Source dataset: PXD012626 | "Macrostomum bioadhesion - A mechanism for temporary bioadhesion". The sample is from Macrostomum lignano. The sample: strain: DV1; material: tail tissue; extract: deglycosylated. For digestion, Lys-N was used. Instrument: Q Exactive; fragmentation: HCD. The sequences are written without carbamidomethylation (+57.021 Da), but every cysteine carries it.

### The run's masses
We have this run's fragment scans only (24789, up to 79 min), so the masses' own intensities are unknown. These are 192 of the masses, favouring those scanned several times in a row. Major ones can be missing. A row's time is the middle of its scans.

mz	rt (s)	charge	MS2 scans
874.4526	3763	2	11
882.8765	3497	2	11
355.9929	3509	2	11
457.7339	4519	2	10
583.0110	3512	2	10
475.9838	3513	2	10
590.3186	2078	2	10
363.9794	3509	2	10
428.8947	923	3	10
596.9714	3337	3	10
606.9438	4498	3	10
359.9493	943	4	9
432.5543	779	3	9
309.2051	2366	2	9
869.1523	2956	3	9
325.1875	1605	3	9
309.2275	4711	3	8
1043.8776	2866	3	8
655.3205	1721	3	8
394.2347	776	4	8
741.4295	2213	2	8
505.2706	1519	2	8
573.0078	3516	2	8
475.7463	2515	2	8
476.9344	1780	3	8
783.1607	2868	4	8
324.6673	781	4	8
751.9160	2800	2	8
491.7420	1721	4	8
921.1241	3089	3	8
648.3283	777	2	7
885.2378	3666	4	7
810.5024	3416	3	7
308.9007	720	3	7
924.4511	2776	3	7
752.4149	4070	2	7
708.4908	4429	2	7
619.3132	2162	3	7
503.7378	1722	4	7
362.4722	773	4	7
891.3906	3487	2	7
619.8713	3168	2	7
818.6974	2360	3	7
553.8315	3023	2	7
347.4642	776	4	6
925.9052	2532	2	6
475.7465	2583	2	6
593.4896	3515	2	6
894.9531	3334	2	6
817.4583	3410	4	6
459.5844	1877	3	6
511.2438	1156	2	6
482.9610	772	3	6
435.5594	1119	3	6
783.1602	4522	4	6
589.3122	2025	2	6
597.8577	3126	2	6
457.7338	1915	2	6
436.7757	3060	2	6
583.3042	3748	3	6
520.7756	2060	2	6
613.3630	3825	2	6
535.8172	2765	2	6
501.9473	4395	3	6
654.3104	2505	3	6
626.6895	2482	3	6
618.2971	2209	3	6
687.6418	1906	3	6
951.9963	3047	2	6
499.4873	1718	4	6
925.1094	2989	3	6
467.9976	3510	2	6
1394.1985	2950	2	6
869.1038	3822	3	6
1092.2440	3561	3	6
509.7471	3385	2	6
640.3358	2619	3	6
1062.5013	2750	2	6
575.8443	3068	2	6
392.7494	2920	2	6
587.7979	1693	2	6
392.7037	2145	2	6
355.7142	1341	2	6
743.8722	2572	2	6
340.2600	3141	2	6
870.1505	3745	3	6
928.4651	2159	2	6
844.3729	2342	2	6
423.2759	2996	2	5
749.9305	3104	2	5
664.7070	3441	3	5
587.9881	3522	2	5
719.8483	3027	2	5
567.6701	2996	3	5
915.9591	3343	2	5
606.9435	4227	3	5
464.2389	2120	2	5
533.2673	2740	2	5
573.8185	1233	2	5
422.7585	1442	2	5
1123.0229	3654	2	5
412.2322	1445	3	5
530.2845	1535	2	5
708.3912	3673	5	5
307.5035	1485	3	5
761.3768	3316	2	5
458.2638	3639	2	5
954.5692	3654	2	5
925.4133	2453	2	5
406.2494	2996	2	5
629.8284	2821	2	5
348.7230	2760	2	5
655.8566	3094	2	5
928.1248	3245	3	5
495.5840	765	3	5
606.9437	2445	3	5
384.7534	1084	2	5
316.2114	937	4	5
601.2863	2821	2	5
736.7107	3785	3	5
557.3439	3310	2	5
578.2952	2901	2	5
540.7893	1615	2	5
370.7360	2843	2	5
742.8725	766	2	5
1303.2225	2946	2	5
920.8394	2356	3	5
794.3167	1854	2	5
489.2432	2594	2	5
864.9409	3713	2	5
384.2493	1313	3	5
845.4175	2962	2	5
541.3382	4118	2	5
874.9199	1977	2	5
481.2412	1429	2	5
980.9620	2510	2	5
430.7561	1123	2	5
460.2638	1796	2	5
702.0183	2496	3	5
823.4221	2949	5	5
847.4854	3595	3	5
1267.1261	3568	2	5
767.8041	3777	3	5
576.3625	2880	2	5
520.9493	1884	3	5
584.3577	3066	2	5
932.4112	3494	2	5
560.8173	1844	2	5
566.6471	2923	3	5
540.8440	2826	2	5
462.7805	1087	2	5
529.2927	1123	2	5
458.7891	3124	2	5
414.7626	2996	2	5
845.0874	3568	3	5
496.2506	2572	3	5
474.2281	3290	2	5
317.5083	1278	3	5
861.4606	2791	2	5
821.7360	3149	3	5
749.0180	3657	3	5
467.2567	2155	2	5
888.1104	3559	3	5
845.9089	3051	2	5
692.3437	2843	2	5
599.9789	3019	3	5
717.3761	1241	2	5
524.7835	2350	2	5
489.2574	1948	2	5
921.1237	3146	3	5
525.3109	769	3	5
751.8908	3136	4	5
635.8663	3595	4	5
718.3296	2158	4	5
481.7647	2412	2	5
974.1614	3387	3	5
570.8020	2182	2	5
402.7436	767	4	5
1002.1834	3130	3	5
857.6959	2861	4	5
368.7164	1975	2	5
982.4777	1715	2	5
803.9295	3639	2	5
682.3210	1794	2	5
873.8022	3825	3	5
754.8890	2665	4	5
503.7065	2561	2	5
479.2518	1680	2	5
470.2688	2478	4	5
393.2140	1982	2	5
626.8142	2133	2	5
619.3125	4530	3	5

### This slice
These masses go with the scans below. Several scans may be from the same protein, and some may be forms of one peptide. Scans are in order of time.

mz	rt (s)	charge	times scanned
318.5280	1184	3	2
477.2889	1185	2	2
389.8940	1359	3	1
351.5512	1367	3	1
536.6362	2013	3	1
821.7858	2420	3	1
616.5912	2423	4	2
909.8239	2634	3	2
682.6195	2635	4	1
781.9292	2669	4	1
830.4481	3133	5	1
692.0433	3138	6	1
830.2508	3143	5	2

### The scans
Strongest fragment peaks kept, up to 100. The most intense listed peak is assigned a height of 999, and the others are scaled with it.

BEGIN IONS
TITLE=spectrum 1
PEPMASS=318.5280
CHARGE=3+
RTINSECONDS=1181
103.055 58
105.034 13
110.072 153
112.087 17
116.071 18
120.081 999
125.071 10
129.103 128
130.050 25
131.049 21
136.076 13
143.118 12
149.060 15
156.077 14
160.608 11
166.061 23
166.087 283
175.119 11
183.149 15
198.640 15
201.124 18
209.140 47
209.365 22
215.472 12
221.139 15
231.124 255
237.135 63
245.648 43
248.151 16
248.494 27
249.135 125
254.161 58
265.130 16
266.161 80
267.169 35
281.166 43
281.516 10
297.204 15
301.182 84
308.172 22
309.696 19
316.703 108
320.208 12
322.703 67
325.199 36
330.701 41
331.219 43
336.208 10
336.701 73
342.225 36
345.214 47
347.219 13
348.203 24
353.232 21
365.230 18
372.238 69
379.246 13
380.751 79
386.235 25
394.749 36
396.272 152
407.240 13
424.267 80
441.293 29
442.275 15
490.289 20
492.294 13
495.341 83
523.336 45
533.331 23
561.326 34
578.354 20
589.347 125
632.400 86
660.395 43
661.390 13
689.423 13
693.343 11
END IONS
Potential peptides:
  KHVPRAVF, near certain, 99%
From: Tubulin alpha chain (BOX15_Mlig013123g1, A0A267HAR4)
Peak assignments: 110.07 = H immonium, 112.09 = R-NH3 immonium, 120.08 = F immonium, 125.07 = b2-NH3++, 166.09 = y1, 209.14 = int(HV-CO), 237.14 = int(HV), 248.15 = b2-H2O, 249.14 = b2-NH3, 254.16 = int(PR), 266.16 = b2, 301.18 = b5-NH3++, 309.70 = b5++, 325.20 = int(PRA), 336.21 = b6-H2O++, 336.70 = b6-NH3++, 345.21 = b6++, 347.22 = b3-H2O, 348.20 = b3-NH3, 353.23 = int(VPR), 365.23 = b3, 386.24 = b7-NH3++, 394.75 = b7++, 424.27 = int(VPRA), 490.29 = int(HVPR), 492.29 = y4, 589.35 = y5, 689.42 = b6

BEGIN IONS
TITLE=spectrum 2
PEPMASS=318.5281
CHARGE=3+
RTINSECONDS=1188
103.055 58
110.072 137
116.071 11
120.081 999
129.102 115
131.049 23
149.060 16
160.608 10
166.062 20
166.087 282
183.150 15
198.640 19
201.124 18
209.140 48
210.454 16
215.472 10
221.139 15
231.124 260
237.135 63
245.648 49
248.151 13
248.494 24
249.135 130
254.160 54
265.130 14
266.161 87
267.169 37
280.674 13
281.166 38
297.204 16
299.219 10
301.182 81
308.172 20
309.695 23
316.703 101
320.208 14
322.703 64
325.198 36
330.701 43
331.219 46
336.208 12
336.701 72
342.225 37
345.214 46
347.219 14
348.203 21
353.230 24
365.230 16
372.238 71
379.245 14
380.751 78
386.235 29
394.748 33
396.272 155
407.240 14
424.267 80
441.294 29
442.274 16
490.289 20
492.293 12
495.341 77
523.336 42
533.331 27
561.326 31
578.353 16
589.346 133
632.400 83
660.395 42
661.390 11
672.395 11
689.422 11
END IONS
Same precursor as scan 1 and at about the same time. Shared peaks include scan 1's b3, b5++, b6, b6++, b7++, y1, y4 and y5.
Potential peptides:
  KHVPRAVF, near certain, 99%
From: Tubulin alpha chain (BOX15_Mlig013123g1, A0A267HAR4)
Peak assignments: 110.07 = H immonium, 120.08 = F immonium, 166.09 = y1, 209.14 = int(HV-CO), 237.14 = int(HV), 248.15 = b2-H2O, 249.14 = b2-NH3, 254.16 = int(PR), 266.16 = b2, 301.18 = b5-NH3++, 309.70 = b5++, 325.20 = int(PRA), 336.21 = b6-H2O++, 336.70 = b6-NH3++, 345.21 = b6++, 347.22 = b3-H2O, 348.20 = b3-NH3, 353.23 = int(VPR), 365.23 = b3, 386.24 = b7-NH3++, 394.75 = b7++, 424.27 = int(VPRA), 490.29 = int(HVPR), 492.29 = y4, 589.35 = y5, 672.40 = b6-NH3, 689.42 = b6

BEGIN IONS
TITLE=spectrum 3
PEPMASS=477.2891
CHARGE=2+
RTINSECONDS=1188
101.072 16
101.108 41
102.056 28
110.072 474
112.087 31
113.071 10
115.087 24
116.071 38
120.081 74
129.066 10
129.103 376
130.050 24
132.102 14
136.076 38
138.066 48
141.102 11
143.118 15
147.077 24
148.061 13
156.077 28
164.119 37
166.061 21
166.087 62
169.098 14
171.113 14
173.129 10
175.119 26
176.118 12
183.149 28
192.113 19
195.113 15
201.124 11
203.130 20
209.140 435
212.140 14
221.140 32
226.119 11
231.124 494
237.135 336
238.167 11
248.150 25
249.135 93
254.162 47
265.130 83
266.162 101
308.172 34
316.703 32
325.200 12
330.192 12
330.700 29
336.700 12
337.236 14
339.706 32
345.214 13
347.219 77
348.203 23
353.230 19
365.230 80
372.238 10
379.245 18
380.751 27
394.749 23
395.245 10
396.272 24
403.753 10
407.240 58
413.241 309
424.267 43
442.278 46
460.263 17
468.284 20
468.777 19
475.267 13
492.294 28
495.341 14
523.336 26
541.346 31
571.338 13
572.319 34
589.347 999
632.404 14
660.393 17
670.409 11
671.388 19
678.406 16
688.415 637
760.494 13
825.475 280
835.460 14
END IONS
The same neutral mass as scan 2, in a different charge state and at about the same time. Shared peaks include that scan's b2, b3, b6++, b7++, y1, y4 and y5.
Potential peptides:
  KHVPRAVF, near certain, 99%
From: Tubulin alpha chain (BOX15_Mlig013123g1, A0A267HAR4)
Peak assignments: 101.11 = a1, 110.07 = H immonium, 112.09 = R-NH3 immonium, 120.08 = F immonium, 143.12 = int(AV-CO), 166.09 = y1, 171.11 = int(AV), 209.14 = int(HV-CO), 237.14 = int(HV), 238.17 = a2, 248.15 = b2-H2O, 249.14 = b2-NH3, 254.16 = int(PR), 266.16 = b2, 325.20 = int(PRA), 336.70 = b6-NH3++, 337.24 = a3, 345.21 = b6++, 347.22 = b3-H2O, 348.20 = b3-NH3, 353.23 = int(VPR), 365.23 = b3, 394.75 = b7++, 413.24 = y7++, 424.27 = int(VPRA), 468.28 = prec-H2O++, 468.78 = prec-NH3++, 475.27 = y4-NH3, 492.29 = y4, 572.32 = y5-NH3, 589.35 = y5, 671.39 = y6-NH3, 688.42 = y6, 825.48 = y7

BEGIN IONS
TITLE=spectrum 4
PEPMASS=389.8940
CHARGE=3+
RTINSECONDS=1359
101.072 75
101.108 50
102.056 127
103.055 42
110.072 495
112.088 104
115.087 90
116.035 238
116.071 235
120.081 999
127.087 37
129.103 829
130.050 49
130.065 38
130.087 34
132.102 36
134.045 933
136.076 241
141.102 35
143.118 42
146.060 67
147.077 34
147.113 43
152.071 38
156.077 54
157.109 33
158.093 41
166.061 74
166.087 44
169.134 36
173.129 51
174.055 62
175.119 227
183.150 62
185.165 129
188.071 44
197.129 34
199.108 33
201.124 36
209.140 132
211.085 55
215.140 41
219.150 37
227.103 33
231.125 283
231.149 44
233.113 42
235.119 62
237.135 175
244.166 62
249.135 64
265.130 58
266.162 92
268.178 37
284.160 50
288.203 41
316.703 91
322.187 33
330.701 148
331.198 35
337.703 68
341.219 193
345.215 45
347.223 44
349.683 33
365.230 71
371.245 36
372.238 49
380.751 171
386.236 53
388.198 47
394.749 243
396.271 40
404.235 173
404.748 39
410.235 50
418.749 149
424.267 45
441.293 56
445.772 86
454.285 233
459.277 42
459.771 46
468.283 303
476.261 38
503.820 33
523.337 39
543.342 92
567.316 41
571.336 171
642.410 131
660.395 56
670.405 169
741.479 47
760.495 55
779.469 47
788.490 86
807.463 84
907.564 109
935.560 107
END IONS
Compared with scan 3, this peptide measures about 214.10 Da heavier. Recurring here: scan 3's b2, b3, b6++ and b7++.
Potential peptides:
  KHVPRAVFVD, near certain, 99%
From: Tubulin alpha chain (BOX15_Mlig013123g1, A0A267HAR4)
Peak assignments: 101.11 = a1, 110.07 = H immonium, 112.09 = R-NH3 immonium, 116.04 = y1-H2O, 120.08 = F immonium, 134.05 = y1, 233.11 = y2, 249.14 = b2-NH3, 266.16 = b2, 345.22 = b6++, 347.22 = b3-H2O, 365.23 = b3, 386.24 = b7-NH3++, 394.75 = b7++, 424.27 = int(VPRA), 459.28 = b8-H2O++, 459.77 = b8-NH3++, 468.28 = b8++, 571.34 = int(PRAVF), 670.41 = int(PRAVFV), 760.50 = a7, 788.49 = b7, 907.56 = a8, 935.56 = b8

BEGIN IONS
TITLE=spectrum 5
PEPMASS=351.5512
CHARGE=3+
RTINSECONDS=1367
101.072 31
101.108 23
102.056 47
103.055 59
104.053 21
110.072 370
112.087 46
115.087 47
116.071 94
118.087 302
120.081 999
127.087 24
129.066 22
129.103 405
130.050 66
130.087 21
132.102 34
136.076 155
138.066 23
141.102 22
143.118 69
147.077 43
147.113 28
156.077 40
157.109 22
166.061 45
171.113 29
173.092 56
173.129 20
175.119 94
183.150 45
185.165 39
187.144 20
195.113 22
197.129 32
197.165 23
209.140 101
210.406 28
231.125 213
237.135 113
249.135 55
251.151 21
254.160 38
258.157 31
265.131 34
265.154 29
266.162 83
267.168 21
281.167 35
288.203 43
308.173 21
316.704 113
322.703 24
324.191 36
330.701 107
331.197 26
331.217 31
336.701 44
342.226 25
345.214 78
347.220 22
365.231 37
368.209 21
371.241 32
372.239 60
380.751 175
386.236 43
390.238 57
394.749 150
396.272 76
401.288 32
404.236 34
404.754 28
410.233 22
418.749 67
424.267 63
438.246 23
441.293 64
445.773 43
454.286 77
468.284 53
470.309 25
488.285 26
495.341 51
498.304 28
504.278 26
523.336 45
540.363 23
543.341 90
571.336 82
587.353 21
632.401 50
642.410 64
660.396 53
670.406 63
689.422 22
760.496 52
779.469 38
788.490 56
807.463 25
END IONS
Against scan 3, this peptide measures about 99.07 Da heavier. Recurring here: that scan's b2, b3, b6++ and b7++. Moved by the same mass: that scan's y1 to 265.15 (y2 here).
Potential peptides:
  KHVPRAVFV, near certain, 99%
From: Tubulin alpha chain (BOX15_Mlig013123g1, A0A267HAR4)
Peak assignments: 101.11 = a1, 110.07 = H immonium, 112.09 = R-NH3 immonium, 118.09 = y1, 120.08 = F immonium, 249.14 = b2-NH3, 265.15 = y2, 266.16 = b2, 336.70 = b6-NH3++, 345.21 = b6++, 347.22 = b3-H2O, 365.23 = b3, 386.24 = b7-NH3++, 394.75 = b7++, 424.27 = int(VPRA), 468.28 = b8++, 571.34 = int(PRAVF), 689.42 = b6, 760.50 = a7, 788.49 = b7

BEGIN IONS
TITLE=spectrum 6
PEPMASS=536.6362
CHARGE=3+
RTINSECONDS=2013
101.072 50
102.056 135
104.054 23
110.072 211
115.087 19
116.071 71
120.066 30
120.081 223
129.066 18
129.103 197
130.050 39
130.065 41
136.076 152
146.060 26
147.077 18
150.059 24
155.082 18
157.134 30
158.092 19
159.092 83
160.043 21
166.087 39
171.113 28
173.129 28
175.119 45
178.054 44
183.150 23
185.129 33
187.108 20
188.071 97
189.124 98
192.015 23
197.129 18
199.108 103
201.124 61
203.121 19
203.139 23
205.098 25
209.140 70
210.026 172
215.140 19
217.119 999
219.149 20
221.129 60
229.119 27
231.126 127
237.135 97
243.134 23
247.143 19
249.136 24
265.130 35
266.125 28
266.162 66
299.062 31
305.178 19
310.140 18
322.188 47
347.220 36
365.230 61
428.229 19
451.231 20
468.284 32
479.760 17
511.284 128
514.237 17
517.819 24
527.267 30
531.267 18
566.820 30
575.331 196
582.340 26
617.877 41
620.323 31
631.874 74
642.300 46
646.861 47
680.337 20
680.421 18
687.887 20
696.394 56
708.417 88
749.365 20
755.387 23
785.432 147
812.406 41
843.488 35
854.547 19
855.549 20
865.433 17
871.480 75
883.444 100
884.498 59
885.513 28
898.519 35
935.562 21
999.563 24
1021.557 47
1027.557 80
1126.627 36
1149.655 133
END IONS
Relative to scan 4, the neutral mass is about 440.23 Da heavier. Shared peaks include scan 4's b2, b3, b8 and b8++.
Potential peptides:
  KHVPRAVFVDLEPT, near certain, 99%
From: Tubulin alpha chain (BOX15_Mlig013123g1, A0A267HAR4)
Peak assignments: 102.06 = y1-H2O, 110.07 = H immonium, 120.07 = y1, 120.08 = F immonium, 171.11 = int(AV), 197.13 = int(VP), 199.11 = y2-H2O, 201.12 = int(DL-CO), 209.14 = int(HV-CO), 215.14 = int(LE-CO), 217.12 = y2, 219.15 = int(VF-CO), 229.12 = int(DL), 237.14 = int(HV), 243.13 = int(LE), 247.14 = int(VF), 249.14 = b2-NH3, 266.16 = b2, 347.22 = b3-H2O, 365.23 = b3, 468.28 = b8++, 517.82 = b9++, 566.82 = b10-NH3++, 575.33 = b10++, 631.87 = b11++, 687.89 = b12-NH3++, 696.39 = b12++, 935.56 = b8, 1149.66 = b10

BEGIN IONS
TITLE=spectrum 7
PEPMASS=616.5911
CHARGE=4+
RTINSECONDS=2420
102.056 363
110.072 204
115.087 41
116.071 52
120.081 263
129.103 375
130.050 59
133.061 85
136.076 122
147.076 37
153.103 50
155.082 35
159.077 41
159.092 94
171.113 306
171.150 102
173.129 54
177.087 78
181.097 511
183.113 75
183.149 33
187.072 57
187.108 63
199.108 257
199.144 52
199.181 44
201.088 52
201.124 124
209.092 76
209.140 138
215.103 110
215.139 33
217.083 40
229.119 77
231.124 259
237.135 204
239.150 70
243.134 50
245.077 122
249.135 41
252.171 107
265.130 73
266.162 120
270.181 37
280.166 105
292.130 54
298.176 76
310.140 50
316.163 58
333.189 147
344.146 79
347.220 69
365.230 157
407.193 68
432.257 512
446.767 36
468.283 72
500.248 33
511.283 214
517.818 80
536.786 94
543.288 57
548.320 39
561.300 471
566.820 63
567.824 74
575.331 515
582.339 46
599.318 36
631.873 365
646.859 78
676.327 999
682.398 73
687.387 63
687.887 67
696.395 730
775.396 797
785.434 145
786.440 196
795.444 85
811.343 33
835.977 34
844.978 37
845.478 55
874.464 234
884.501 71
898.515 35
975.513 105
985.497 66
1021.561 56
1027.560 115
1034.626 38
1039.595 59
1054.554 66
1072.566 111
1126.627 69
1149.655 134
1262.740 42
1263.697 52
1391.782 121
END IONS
Against scan 6, the neutral mass is about 855.45 Da heavier. The peaks in common include scan 6's b2, b3, b8++, b9++, b10, b10++, b11++ and b12++. Shifted by that mass: that scan's y1 to 975.51 (y9 here), y2 to 1072.57 (y10 here).
Potential peptides:
  KHVPRAVFVDLEPTVVDEVRTG, near certain, 99%
From: Tubulin alpha chain (BOX15_Mlig013123g1, A0A267HAR4)
Peak assignments: 102.06 = E immonium, 110.07 = H immonium, 120.08 = F immonium, 159.08 = y2-H2O, 171.11 = int(AV), 171.15 = int(VV-CO), 173.13 = int(TV-CO), 177.09 = y2, 181.10 = int(PT-H2O), 183.11 = int(TV-H2O), 187.11 = int(VD-CO), 199.11 = int(PT), 199.14 = int(VV), 201.12 = int(TV), 209.14 = int(HV-CO), 215.10 = int(VD), 215.14 = int(LE-CO), 217.08 = int(DE-CO), 229.12 = int(DL), 237.14 = int(HV), 243.13 = int(LE), 245.08 = int(DE), 249.14 = b2-NH3, 266.16 = b2, 280.17 = int(PTV-H2O), 298.18 = int(PTV), 316.16 = y3-NH3, 333.19 = y3, 344.15 = int(VDE), 347.22 = b3-H2O, 365.23 = b3, 432.26 = y4, 468.28 = b8++, 500.25 = int(DEVR), 517.82 = b9++, 536.79 = y10++, 543.29 = y5-H2O, 561.30 = y5, 566.82 = b10-NH3++, 575.33 = b10++, 631.87 = b11++, 676.33 = y6, 687.39 = b12-H2O++, 687.89 = b12-NH3++, 696.40 = b12++, 775.40 = y7, 786.44 = b14-H2O++, 795.44 = b14++, 835.98 = b15-H2O++, 844.98 = b15++, 845.48 = b15++ iso1, 874.46 = y8, 975.51 = y9, 1034.63 = b9, 1054.55 = y10-H2O, 1072.57 = y10, 1149.66 = b10, 1262.74 = b11, 1391.78 = b12

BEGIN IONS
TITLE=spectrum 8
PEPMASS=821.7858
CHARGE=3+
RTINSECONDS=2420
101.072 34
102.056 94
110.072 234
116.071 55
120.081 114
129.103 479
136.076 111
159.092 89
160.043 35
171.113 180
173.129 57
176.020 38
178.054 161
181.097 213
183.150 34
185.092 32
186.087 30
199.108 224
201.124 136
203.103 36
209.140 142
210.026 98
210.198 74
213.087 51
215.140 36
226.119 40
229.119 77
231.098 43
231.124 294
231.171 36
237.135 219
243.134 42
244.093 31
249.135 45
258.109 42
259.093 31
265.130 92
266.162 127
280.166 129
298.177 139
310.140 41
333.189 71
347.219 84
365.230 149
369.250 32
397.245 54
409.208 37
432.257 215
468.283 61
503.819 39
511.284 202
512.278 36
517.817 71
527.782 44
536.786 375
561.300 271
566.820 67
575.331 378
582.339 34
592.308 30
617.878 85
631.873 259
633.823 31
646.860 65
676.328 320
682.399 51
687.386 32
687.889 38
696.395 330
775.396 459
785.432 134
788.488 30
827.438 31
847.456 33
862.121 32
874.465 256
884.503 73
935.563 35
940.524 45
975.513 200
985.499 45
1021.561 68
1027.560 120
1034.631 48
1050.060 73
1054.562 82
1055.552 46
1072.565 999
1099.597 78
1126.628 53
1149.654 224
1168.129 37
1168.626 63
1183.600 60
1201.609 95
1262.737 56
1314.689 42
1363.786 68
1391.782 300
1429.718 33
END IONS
The same neutral mass as scan 7, at another charge and at about the same time. The peaks in common include scan 7's y4, y5, y6, y7, y8, y9, y10 and y10++.
Potential peptides:
  KHVPRAVFVDLEPTVVDEVRTG, near certain, 99%
From: Tubulin alpha chain (BOX15_Mlig013123g1, A0A267HAR4)
Peak assignments: 102.06 = E immonium, 110.07 = H immonium, 120.08 = F immonium, 171.11 = int(AV), 173.13 = int(TV-CO), 181.10 = int(PT-H2O), 199.11 = int(PT), 201.12 = int(TV), 209.14 = int(HV-CO), 215.14 = int(LE-CO), 229.12 = int(DL), 237.14 = int(HV), 243.13 = int(LE), 249.14 = b2-NH3, 266.16 = b2, 280.17 = int(PTV-H2O), 298.18 = int(PTV), 333.19 = y3, 347.22 = b3-H2O, 365.23 = b3, 397.25 = int(PTVV), 432.26 = y4, 468.28 = b8++, 517.82 = b9++, 527.78 = y10-H2O++, 536.79 = y10++, 561.30 = y5, 566.82 = b10-NH3++, 575.33 = b10++, 592.31 = y11-H2O++, 631.87 = b11++, 676.33 = y6, 687.39 = b12-H2O++, 687.89 = b12-H2O++ iso1, 696.40 = b12++, 775.40 = y7, 788.49 = b7, 874.47 = y8, 935.56 = b8, 975.51 = y9, 1034.63 = b9, 1050.06 = y19++, 1054.56 = y10-H2O, 1072.57 = y10, 1099.60 = y20++, 1149.65 = b10, 1168.13 = y21++, 1168.63 = y21++ iso1, 1183.60 = y11-H2O, 1201.61 = y11, 1262.74 = b11, 1314.69 = y12, 1363.79 = a12, 1391.78 = b12, 1429.72 = y13

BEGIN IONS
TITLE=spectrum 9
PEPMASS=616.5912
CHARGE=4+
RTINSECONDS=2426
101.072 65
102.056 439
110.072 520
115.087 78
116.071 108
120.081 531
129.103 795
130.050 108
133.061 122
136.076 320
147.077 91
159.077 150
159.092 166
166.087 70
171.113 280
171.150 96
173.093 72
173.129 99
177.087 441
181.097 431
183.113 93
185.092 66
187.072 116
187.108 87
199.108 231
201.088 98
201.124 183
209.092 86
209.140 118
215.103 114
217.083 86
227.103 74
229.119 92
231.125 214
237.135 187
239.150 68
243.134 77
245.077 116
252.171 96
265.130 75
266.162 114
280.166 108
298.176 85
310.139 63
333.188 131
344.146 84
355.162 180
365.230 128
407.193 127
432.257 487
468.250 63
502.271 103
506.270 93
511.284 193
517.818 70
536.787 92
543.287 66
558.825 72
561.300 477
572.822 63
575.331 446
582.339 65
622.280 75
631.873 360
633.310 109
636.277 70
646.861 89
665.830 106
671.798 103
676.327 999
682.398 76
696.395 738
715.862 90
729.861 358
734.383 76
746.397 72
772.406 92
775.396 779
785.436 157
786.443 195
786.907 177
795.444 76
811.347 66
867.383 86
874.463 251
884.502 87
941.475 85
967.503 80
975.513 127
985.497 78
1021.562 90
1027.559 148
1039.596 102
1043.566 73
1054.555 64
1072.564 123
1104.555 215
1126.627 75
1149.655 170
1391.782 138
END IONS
The same neutral mass as scan 8, in a different charge state and at about the same time. The peaks in common include that scan's y4, y5, y6, y7, y8, y9, y10 and y10++.
Potential peptides:
  KHVPRAVFVDLEPTVVDEVRTG, near certain, 99%
From: Tubulin alpha chain (BOX15_Mlig013123g1, A0A267HAR4)
Peak assignments: 102.06 = E immonium, 110.07 = H immonium, 120.08 = F immonium, 159.08 = y2-H2O, 171.11 = int(AV), 173.13 = int(TV-CO), 177.09 = y2, 181.10 = int(PT-H2O), 183.11 = int(TV-H2O), 187.11 = int(VD-CO), 199.11 = int(PT), 201.12 = int(TV), 209.09 = int(EP-H2O), 209.14 = int(HV-CO), 215.10 = int(VD), 217.08 = int(DE-CO), 227.10 = int(EP), 229.12 = int(DL), 237.14 = int(HV), 243.13 = int(LE), 245.08 = int(DE), 266.16 = b2, 280.17 = int(PTV-H2O), 298.18 = int(PTV), 333.19 = y3, 344.15 = int(VDE), 365.23 = b3, 432.26 = y4, 517.82 = b9++, 536.79 = y10++, 543.29 = y5-H2O, 561.30 = y5, 575.33 = b10++, 631.87 = b11++, 676.33 = y6, 696.40 = b12++, 775.40 = y7, 786.44 = b14-H2O++, 795.44 = b14++, 874.46 = y8, 975.51 = y9, 1054.56 = y10-H2O, 1072.56 = y10, 1149.66 = b10, 1391.78 = b12

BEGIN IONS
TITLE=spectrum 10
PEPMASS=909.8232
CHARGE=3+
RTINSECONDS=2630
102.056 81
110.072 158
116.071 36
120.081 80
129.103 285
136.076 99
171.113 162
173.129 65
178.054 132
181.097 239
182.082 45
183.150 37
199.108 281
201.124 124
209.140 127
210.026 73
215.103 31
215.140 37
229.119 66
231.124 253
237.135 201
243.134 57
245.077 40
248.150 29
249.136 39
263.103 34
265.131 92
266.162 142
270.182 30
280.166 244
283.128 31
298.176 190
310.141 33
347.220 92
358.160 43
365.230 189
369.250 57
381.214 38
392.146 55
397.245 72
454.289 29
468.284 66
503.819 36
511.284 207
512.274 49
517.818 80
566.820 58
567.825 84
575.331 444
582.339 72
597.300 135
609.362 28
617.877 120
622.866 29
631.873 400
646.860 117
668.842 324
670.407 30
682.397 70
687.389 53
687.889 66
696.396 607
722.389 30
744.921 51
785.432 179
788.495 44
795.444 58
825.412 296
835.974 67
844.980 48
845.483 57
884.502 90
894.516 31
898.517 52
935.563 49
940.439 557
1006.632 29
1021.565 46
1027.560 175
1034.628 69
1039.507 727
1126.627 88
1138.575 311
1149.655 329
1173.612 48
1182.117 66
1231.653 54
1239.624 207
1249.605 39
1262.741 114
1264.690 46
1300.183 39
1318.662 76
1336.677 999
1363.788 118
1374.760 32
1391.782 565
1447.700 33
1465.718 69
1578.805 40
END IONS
Compared with scan 9, the neutral mass is about 264.11 Da heavier. Shared peaks include that scan's b3, b9++, b10, b10++, b11++, b12, b12++ and b14++. Shifted by that mass: that scan's y3 to 597.30 (y5 here), y5 to 825.41 (y7 here), y6 to 940.44 (y8 here), y7 to 1039.51 (y9 here), y8 to 1138.58 (y10 here).
Potential peptides:
  KHVPRAVFVDLEPTVVDEVRTGTY, near certain, 99%
From: Tubulin alpha chain (BOX15_Mlig013123g1, A0A267HAR4)
Peak assignments: 102.06 = E immonium, 110.07 = H immonium, 120.08 = F immonium, 136.08 = Y immonium, 171.11 = int(AV), 173.13 = int(TV-CO), 181.10 = int(PT-H2O), 182.08 = y1, 199.11 = int(PT), 201.12 = int(TV), 209.14 = int(HV-CO), 215.10 = int(VD), 215.14 = int(LE-CO), 229.12 = int(DL), 237.14 = int(HV), 243.13 = int(LE), 245.08 = int(DE), 248.15 = b2-H2O, 249.14 = b2-NH3, 266.16 = b2, 280.17 = int(PTV-H2O), 283.13 = y2, 298.18 = int(PTV), 347.22 = b3-H2O, 358.16 = int(DLE), 365.23 = b3, 397.25 = int(PTVV), 468.28 = b8++, 512.27 = int(PTVVD), 517.82 = b9++, 566.82 = b10-NH3++, 575.33 = b10++, 597.30 = y5, 622.87 = b11-H2O++, 631.87 = b11++, 668.84 = y12++, 670.41 = int(PRAVFV), 687.39 = b12-H2O++, 687.89 = b12-H2O++ iso1, 696.40 = b12++, 744.92 = b13++, 788.50 = b7, 795.44 = b14++, 825.41 = y7, 835.97 = b15-H2O++, 844.98 = b15++, 845.48 = b15++ iso1, 894.52 = b16++, 935.56 = b8, 940.44 = y8, 1006.63 = a9, 1034.63 = b9, 1039.51 = y9, 1138.58 = y10, 1149.66 = b10, 1173.61 = y21-NH3++, 1182.12 = y21++, 1231.65 = y22++, 1239.62 = y11, 1262.74 = b11, 1264.69 = b23-H2O++, 1300.18 = y23++, 1318.66 = y12-H2O, 1336.68 = y12, 1363.79 = a12, 1374.76 = b12-NH3, 1391.78 = b12, 1447.70 = y13-H2O, 1465.72 = y13, 1578.81 = y14

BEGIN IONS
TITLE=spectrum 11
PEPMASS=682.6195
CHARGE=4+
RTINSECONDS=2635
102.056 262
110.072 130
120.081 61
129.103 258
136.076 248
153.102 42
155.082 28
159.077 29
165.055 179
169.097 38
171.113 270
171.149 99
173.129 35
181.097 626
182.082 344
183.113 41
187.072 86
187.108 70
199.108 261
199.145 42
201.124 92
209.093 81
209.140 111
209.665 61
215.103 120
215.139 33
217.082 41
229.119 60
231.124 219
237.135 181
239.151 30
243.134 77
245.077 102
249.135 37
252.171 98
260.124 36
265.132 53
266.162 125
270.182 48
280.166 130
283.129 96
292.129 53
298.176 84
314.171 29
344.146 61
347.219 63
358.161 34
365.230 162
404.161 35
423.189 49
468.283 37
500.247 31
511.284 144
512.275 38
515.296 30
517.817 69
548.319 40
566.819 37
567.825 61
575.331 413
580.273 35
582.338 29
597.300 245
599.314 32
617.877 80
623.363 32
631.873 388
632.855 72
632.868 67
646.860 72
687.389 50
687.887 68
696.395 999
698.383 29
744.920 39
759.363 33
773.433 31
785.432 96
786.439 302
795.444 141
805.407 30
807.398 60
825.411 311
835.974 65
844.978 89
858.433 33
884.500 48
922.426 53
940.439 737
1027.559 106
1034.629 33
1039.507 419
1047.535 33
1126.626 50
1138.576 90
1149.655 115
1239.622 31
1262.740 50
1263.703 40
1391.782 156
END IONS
Same neutral mass as scan 10, in a different charge state and at about the same time. Shared peaks include scan 10's y1, y2, y5, y7, y8, y9, y10 and y11.
Potential peptides:
  KHVPRAVFVDLEPTVVDEVRTGTY, near certain, 99%
From: Tubulin alpha chain (BOX15_Mlig013123g1, A0A267HAR4)
Peak assignments: 102.06 = E immonium, 110.07 = H immonium, 120.08 = F immonium, 136.08 = Y immonium, 159.08 = int(TG), 171.11 = int(AV), 171.15 = int(VV-CO), 173.13 = int(TV-CO), 181.10 = int(PT-H2O), 182.08 = y1, 183.11 = int(TV-H2O), 187.11 = int(VD-CO), 199.11 = int(PT), 199.15 = int(VV), 201.12 = int(TV), 209.14 = int(HV-CO), 215.10 = int(VD), 215.14 = int(LE-CO), 217.08 = int(DE-CO), 229.12 = int(DL), 237.14 = int(HV), 243.13 = int(LE), 245.08 = int(DE), 249.14 = b2-NH3, 260.12 = int(TGT), 266.16 = b2, 280.17 = int(PTV-H2O), 283.13 = y2, 298.18 = int(PTV), 314.17 = int(VVD), 344.15 = int(VDE), 347.22 = b3-H2O, 358.16 = int(DLE), 365.23 = b3, 423.19 = y4-H2O, 468.28 = b8++, 500.25 = int(DEVR), 512.28 = int(PTVVD), 517.82 = b9++, 566.82 = b10-NH3++, 575.33 = b10++, 580.27 = y5-NH3, 597.30 = y5, 623.36 = b11-NH3++, 631.87 = b11++, 687.39 = b12-H2O++, 687.89 = b12-NH3++, 696.40 = b12++, 744.92 = b13++, 786.44 = b14-H2O++, 795.44 = b14++, 807.40 = y7-H2O, 825.41 = y7, 835.97 = b15-H2O++, 844.98 = b15++, 922.43 = y8-H2O, 940.44 = y8, 1034.63 = b9, 1039.51 = y9, 1138.58 = y10, 1149.66 = b10, 1239.62 = y11, 1262.74 = b11, 1391.78 = b12

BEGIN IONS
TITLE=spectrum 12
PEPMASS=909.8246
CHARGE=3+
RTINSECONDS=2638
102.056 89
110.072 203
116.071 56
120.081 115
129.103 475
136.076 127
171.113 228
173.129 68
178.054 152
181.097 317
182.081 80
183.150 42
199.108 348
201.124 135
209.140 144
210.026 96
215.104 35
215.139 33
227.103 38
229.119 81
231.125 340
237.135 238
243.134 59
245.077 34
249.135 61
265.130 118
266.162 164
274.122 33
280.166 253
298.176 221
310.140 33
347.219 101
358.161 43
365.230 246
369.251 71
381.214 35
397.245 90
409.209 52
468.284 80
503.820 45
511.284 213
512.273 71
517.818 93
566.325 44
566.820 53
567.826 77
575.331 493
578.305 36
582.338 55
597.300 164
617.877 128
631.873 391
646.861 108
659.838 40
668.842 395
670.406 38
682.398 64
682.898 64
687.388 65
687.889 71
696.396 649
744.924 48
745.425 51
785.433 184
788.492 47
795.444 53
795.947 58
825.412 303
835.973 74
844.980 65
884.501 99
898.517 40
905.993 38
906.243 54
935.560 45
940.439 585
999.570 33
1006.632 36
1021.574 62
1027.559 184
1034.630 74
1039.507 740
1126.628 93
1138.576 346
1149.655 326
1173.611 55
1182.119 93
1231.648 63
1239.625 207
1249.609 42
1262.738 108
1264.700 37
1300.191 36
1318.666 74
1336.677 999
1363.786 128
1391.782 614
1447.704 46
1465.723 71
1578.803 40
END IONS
The same neutral mass as scan 11, at another charge and at about the same time. Shared peaks include scan 11's b15++, y1, y5, y7, y8, y9, y10 and y11.
Potential peptides:
  KHVPRAVFVDLEPTVVDEVRTGTY, near certain, 99%
From: Tubulin alpha chain (BOX15_Mlig013123g1, A0A267HAR4)
Peak assignments: 102.06 = E immonium, 110.07 = H immonium, 120.08 = F immonium, 136.08 = Y immonium, 171.11 = int(AV), 173.13 = int(TV-CO), 181.10 = int(PT-H2O), 182.08 = y1, 199.11 = int(PT), 201.12 = int(TV), 209.14 = int(HV-CO), 215.10 = int(VD), 215.14 = int(LE-CO), 227.10 = int(EP), 229.12 = int(DL), 237.14 = int(HV), 243.13 = int(LE), 245.08 = int(DE), 249.14 = b2-NH3, 266.16 = b2, 280.17 = int(PTV-H2O), 298.18 = int(PTV), 347.22 = b3-H2O, 358.16 = int(DLE), 365.23 = b3, 397.25 = int(PTVV), 468.28 = b8++, 512.27 = int(PTVVD), 517.82 = b9++, 566.33 = b10-H2O++, 566.82 = b10-NH3++, 575.33 = b10++, 597.30 = y5, 631.87 = b11++, 659.84 = y12-H2O++, 668.84 = y12++, 670.41 = int(PRAVFV), 687.39 = b12-H2O++, 687.89 = b12-NH3++, 696.40 = b12++, 744.92 = b13++, 745.43 = b13++ iso1, 788.49 = b7, 795.44 = b14++, 795.95 = b14++ iso1, 825.41 = y7, 835.97 = b15-H2O++, 844.98 = b15++, 935.56 = b8, 940.44 = y8, 1006.63 = a9, 1034.63 = b9, 1039.51 = y9, 1138.58 = y10, 1149.66 = b10, 1173.61 = y21-NH3++, 1182.12 = y21++, 1231.65 = y22++, 1239.63 = y11, 1262.74 = b11, 1300.19 = y23++, 1318.67 = y12-H2O, 1336.68 = y12, 1363.79 = a12, 1391.78 = b12, 1447.70 = y13-H2O, 1465.72 = y13, 1578.80 = y14

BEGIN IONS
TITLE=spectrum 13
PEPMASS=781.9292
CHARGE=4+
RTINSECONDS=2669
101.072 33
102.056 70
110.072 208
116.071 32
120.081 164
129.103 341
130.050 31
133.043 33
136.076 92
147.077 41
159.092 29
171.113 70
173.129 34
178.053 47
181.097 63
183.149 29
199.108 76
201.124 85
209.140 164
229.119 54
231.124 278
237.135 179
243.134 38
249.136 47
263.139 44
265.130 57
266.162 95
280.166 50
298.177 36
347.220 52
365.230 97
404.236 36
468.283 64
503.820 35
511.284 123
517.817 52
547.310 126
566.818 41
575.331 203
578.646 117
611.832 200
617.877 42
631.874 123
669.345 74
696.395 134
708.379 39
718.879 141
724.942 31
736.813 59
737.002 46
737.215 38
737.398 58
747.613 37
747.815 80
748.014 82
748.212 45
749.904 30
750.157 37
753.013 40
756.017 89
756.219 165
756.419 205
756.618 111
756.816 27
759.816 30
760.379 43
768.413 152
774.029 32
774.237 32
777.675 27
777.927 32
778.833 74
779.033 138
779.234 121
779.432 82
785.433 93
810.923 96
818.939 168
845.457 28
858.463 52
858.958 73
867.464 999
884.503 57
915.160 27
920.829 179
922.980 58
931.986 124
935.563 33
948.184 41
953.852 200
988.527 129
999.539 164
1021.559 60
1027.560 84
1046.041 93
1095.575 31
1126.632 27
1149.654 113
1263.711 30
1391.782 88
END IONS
Relative to scan 12, the neutral mass is about 397.24 Da heavier. Shared peaks include that scan's b8, b8++, b9++, b10, b10++, b11++, b12 and b12++. Shifted by that mass, divided by the ion's charge: scan 12's y12++ to 867.46 (y15++ here).
Potential peptides:
  KHVPRAVFVDLEPTVVDEVRTGTYRQL, near certain, 99%
From: Tubulin alpha chain (BOX15_Mlig013123g1, A0A267HAR4)
Peak assignments: 101.07 = Q immonium, 102.06 = E immonium, 110.07 = H immonium, 120.08 = F immonium, 136.08 = Y immonium, 171.11 = int(AV), 173.13 = int(TV-CO), 181.10 = int(PT-H2O), 199.11 = int(PT), 201.12 = int(TV), 209.14 = int(HV-CO), 229.12 = int(DL), 237.14 = int(HV), 243.13 = y2-NH3, 249.14 = b2-NH3, 266.16 = b2, 280.17 = int(PTV-H2O), 298.18 = int(PTV), 347.22 = b3-H2O, 365.23 = b3, 468.28 = b8++, 517.82 = b9++, 547.31 = y9++, 566.82 = b10-NH3++, 575.33 = b10++, 578.65 = y15+++, 611.83 = y10++, 631.87 = b11++, 669.35 = y11++, 696.40 = b12++, 718.88 = y12++, 737.40 = y6, 749.90 = y26++++, 750.16 = y26++++ iso1, 768.41 = y13++, 777.68 = prec-NH3++++, 777.93 = prec-NH3++++ iso1, 818.94 = y14++, 858.46 = y15-H2O++, 858.96 = y15-NH3++, 867.46 = y15++, 920.83 = y24+++, 922.98 = y16-H2O++, 931.99 = y16++, 935.56 = b8, 953.85 = y25+++, 988.53 = y17++, 999.54 = y26+++, 1046.04 = y18++, 1095.58 = y19++, 1149.65 = b10, 1391.78 = b12

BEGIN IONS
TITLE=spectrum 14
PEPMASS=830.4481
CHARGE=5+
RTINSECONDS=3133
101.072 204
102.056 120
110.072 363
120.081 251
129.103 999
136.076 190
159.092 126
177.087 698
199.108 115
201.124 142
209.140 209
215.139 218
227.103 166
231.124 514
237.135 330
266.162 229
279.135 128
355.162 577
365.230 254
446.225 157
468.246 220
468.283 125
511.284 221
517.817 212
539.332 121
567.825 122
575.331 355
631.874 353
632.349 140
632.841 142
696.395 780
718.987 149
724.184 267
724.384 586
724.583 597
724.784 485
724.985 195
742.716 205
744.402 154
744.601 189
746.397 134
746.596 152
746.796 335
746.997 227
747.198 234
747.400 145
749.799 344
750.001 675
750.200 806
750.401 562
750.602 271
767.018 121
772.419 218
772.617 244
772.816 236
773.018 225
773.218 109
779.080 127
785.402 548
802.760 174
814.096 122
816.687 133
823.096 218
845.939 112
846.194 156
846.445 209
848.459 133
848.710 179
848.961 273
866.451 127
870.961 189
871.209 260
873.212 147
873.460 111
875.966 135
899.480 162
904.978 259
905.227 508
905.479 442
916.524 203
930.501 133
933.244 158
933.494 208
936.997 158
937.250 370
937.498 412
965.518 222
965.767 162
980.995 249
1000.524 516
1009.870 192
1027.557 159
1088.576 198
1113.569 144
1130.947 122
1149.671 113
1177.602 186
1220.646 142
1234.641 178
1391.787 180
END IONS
Potential peptides:
  KHVPRAVFVDLEPTVVDEVRTGTYRQLFHPEQLITG at M+1, toss-up, 55%
  KHVPRAVFVDLEPTVVDEVRTGTYRQ(deam)LFHPEQLITG, long shot, 15%
  KHVPRAVFVDLEPTVVDEVRTGTYRQLFHPEQ(deam)LITG, long shot, 15%
From: Tubulin alpha chain (BOX15_Mlig013123g1, A0A267HAR4)
Peak assignments (best match): 101.07 = Q immonium, 102.06 = E immonium, 110.07 = H immonium, 120.08 = F immonium, 136.08 = Y immonium, 177.09 = y2, 266.16 = b2, 365.23 = b3, 468.28 = b8++, 517.82 = b9++, 575.33 = b10++, 631.87 = b11++, 632.84 = y11-H2O++, 696.40 = b12++, 1000.52 = y17-NH3++, 1130.95 = b29+++, 1391.79 = b12

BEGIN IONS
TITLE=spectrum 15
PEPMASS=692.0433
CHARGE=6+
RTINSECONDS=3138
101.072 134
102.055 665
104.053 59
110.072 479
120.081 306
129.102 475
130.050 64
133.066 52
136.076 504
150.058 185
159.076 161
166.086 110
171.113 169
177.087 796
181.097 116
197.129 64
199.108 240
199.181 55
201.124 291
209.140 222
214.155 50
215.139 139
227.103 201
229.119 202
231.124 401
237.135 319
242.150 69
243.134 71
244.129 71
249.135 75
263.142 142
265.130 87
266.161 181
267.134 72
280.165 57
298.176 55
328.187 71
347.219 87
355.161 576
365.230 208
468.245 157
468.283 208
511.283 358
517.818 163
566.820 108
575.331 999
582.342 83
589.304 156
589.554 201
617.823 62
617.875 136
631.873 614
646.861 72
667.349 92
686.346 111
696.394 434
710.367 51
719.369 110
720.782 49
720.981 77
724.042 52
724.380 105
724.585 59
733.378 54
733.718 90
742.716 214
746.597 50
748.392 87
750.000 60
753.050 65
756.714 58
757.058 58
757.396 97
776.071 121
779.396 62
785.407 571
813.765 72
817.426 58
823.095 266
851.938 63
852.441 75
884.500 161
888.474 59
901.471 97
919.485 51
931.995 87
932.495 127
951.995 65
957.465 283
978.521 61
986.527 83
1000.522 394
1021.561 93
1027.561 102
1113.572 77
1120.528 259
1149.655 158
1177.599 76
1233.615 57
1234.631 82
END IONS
Against scan 13, this peptide measures about 1022.53 Da heavier. Shared peaks include scan 13's b2, b3, b8++, b9++, b10, b10++, b11++ and b12++. Moved by the same mass, divided by the ion's charge: scan 13's y15+++ to 919.49 (y24+++ here).
Potential peptides:
  KHVPRAVFVDLEPTVVDEVRTGTYRQLFHPEQLITG, very likely, 90%
From: Tubulin alpha chain (BOX15_Mlig013123g1, A0A267HAR4)
Peak assignments: 101.07 = Q immonium, 102.06 = E immonium, 110.07 = H immonium, 120.08 = F immonium, 136.08 = Y immonium, 159.08 = y2-H2O, 177.09 = y2, 249.14 = b2-NH3, 266.16 = b2, 280.17 = int(PTV-H2O), 298.18 = int(PTV), 328.19 = int(VDL), 347.22 = b3-H2O, 355.16 = int(PEQ), 365.23 = b3, 468.25 = int(PEQL), 468.28 = b8++, 517.82 = b9++, 566.82 = b10-NH3++, 575.33 = b10++, 631.87 = b11++, 696.39 = b12++, 919.49 = y24+++, 1000.52 = y17-NH3++, 1149.66 = b10

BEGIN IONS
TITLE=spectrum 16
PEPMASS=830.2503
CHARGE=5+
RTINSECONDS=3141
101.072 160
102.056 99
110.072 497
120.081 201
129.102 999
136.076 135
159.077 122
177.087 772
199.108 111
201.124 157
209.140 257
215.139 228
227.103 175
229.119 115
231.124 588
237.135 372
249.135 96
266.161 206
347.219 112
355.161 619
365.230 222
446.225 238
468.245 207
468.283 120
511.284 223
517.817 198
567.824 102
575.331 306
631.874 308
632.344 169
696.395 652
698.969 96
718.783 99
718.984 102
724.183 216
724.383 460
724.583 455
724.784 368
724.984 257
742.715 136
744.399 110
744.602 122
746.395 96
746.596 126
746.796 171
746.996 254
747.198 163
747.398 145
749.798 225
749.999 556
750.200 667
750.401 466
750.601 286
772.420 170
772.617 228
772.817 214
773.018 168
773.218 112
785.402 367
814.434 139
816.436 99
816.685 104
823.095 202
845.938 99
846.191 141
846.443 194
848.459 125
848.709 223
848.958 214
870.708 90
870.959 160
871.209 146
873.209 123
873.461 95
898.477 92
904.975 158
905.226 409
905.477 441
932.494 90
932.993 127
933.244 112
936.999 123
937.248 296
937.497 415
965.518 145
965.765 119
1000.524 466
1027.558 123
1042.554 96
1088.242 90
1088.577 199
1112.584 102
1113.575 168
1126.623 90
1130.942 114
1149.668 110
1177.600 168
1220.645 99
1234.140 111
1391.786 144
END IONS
Same neutral mass as scan 15, in a different charge state and at about the same time. Shared peaks include that scan's b2, b3, b8++, b9++, b10++, b11++, b12++ and y2.
Potential peptides:
  KHVPRAVFVDLEPTVVDEVRTGTYRQLFHPEQLITG, very likely, 90%
From: Tubulin alpha chain (BOX15_Mlig013123g1, A0A267HAR4)
Peak assignments: 101.07 = Q immonium, 102.06 = E immonium, 110.07 = H immonium, 120.08 = F immonium, 136.08 = Y immonium, 159.08 = y2-H2O, 177.09 = y2, 249.14 = b2-NH3, 266.16 = b2, 347.22 = b3-H2O, 355.16 = int(PEQ), 365.23 = b3, 468.25 = int(PEQL), 468.28 = b8++, 517.82 = b9++, 575.33 = b10++, 631.87 = b11++, 696.40 = b12++, 1000.52 = y17-NH3++, 1130.94 = b29+++, 1391.79 = b12

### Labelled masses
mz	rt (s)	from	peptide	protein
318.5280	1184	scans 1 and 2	KHVPRAVF	Tubulin alpha chain (A0A267HAR4)
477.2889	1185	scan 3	KHVPRAVF	Tubulin alpha chain (A0A267HAR4)
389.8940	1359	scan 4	KHVPRAVFVD	Tubulin alpha chain (A0A267HAR4)
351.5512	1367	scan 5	KHVPRAVFV	Tubulin alpha chain (A0A267HAR4)
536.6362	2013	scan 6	KHVPRAVFVDLEPT	Tubulin alpha chain (A0A267HAR4)
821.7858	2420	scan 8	KHVPRAVFVDLEPTVVDEVRTG	Tubulin alpha chain (A0A267HAR4)
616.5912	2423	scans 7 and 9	KHVPRAVFVDLEPTVVDEVRTG	Tubulin alpha chain (A0A267HAR4)
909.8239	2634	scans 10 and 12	KHVPRAVFVDLEPTVVDEVRTGTY	Tubulin alpha chain (A0A267HAR4)
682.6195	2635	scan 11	KHVPRAVFVDLEPTVVDEVRTGTY	Tubulin alpha chain (A0A267HAR4)
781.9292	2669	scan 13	KHVPRAVFVDLEPTVVDEVRTGTYRQL	Tubulin alpha chain (A0A267HAR4)
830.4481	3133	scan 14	KHVPRAVFVDLEPTVVDEVRTGTYRQLFHPEQLITG at M+1 (modification uncertain)	Tubulin alpha chain (A0A267HAR4)
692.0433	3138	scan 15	KHVPRAVFVDLEPTVVDEVRTGTYRQLFHPEQLITG	Tubulin alpha chain (A0A267HAR4)
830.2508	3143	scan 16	KHVPRAVFVDLEPTVVDEVRTGTYRQLFHPEQLITG	Tubulin alpha chain (A0A267HAR4)

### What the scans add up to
- Scans 1, 2, 3, 4, 5, 6, 7, 8, 9, 10, 11, 12, 13, 14, 15 and 16: 8 peptides of Tubulin alpha chain (BOX15_Mlig013123g1, A0A267HAR4). These scans cover residues 60-95 of its 451 residues.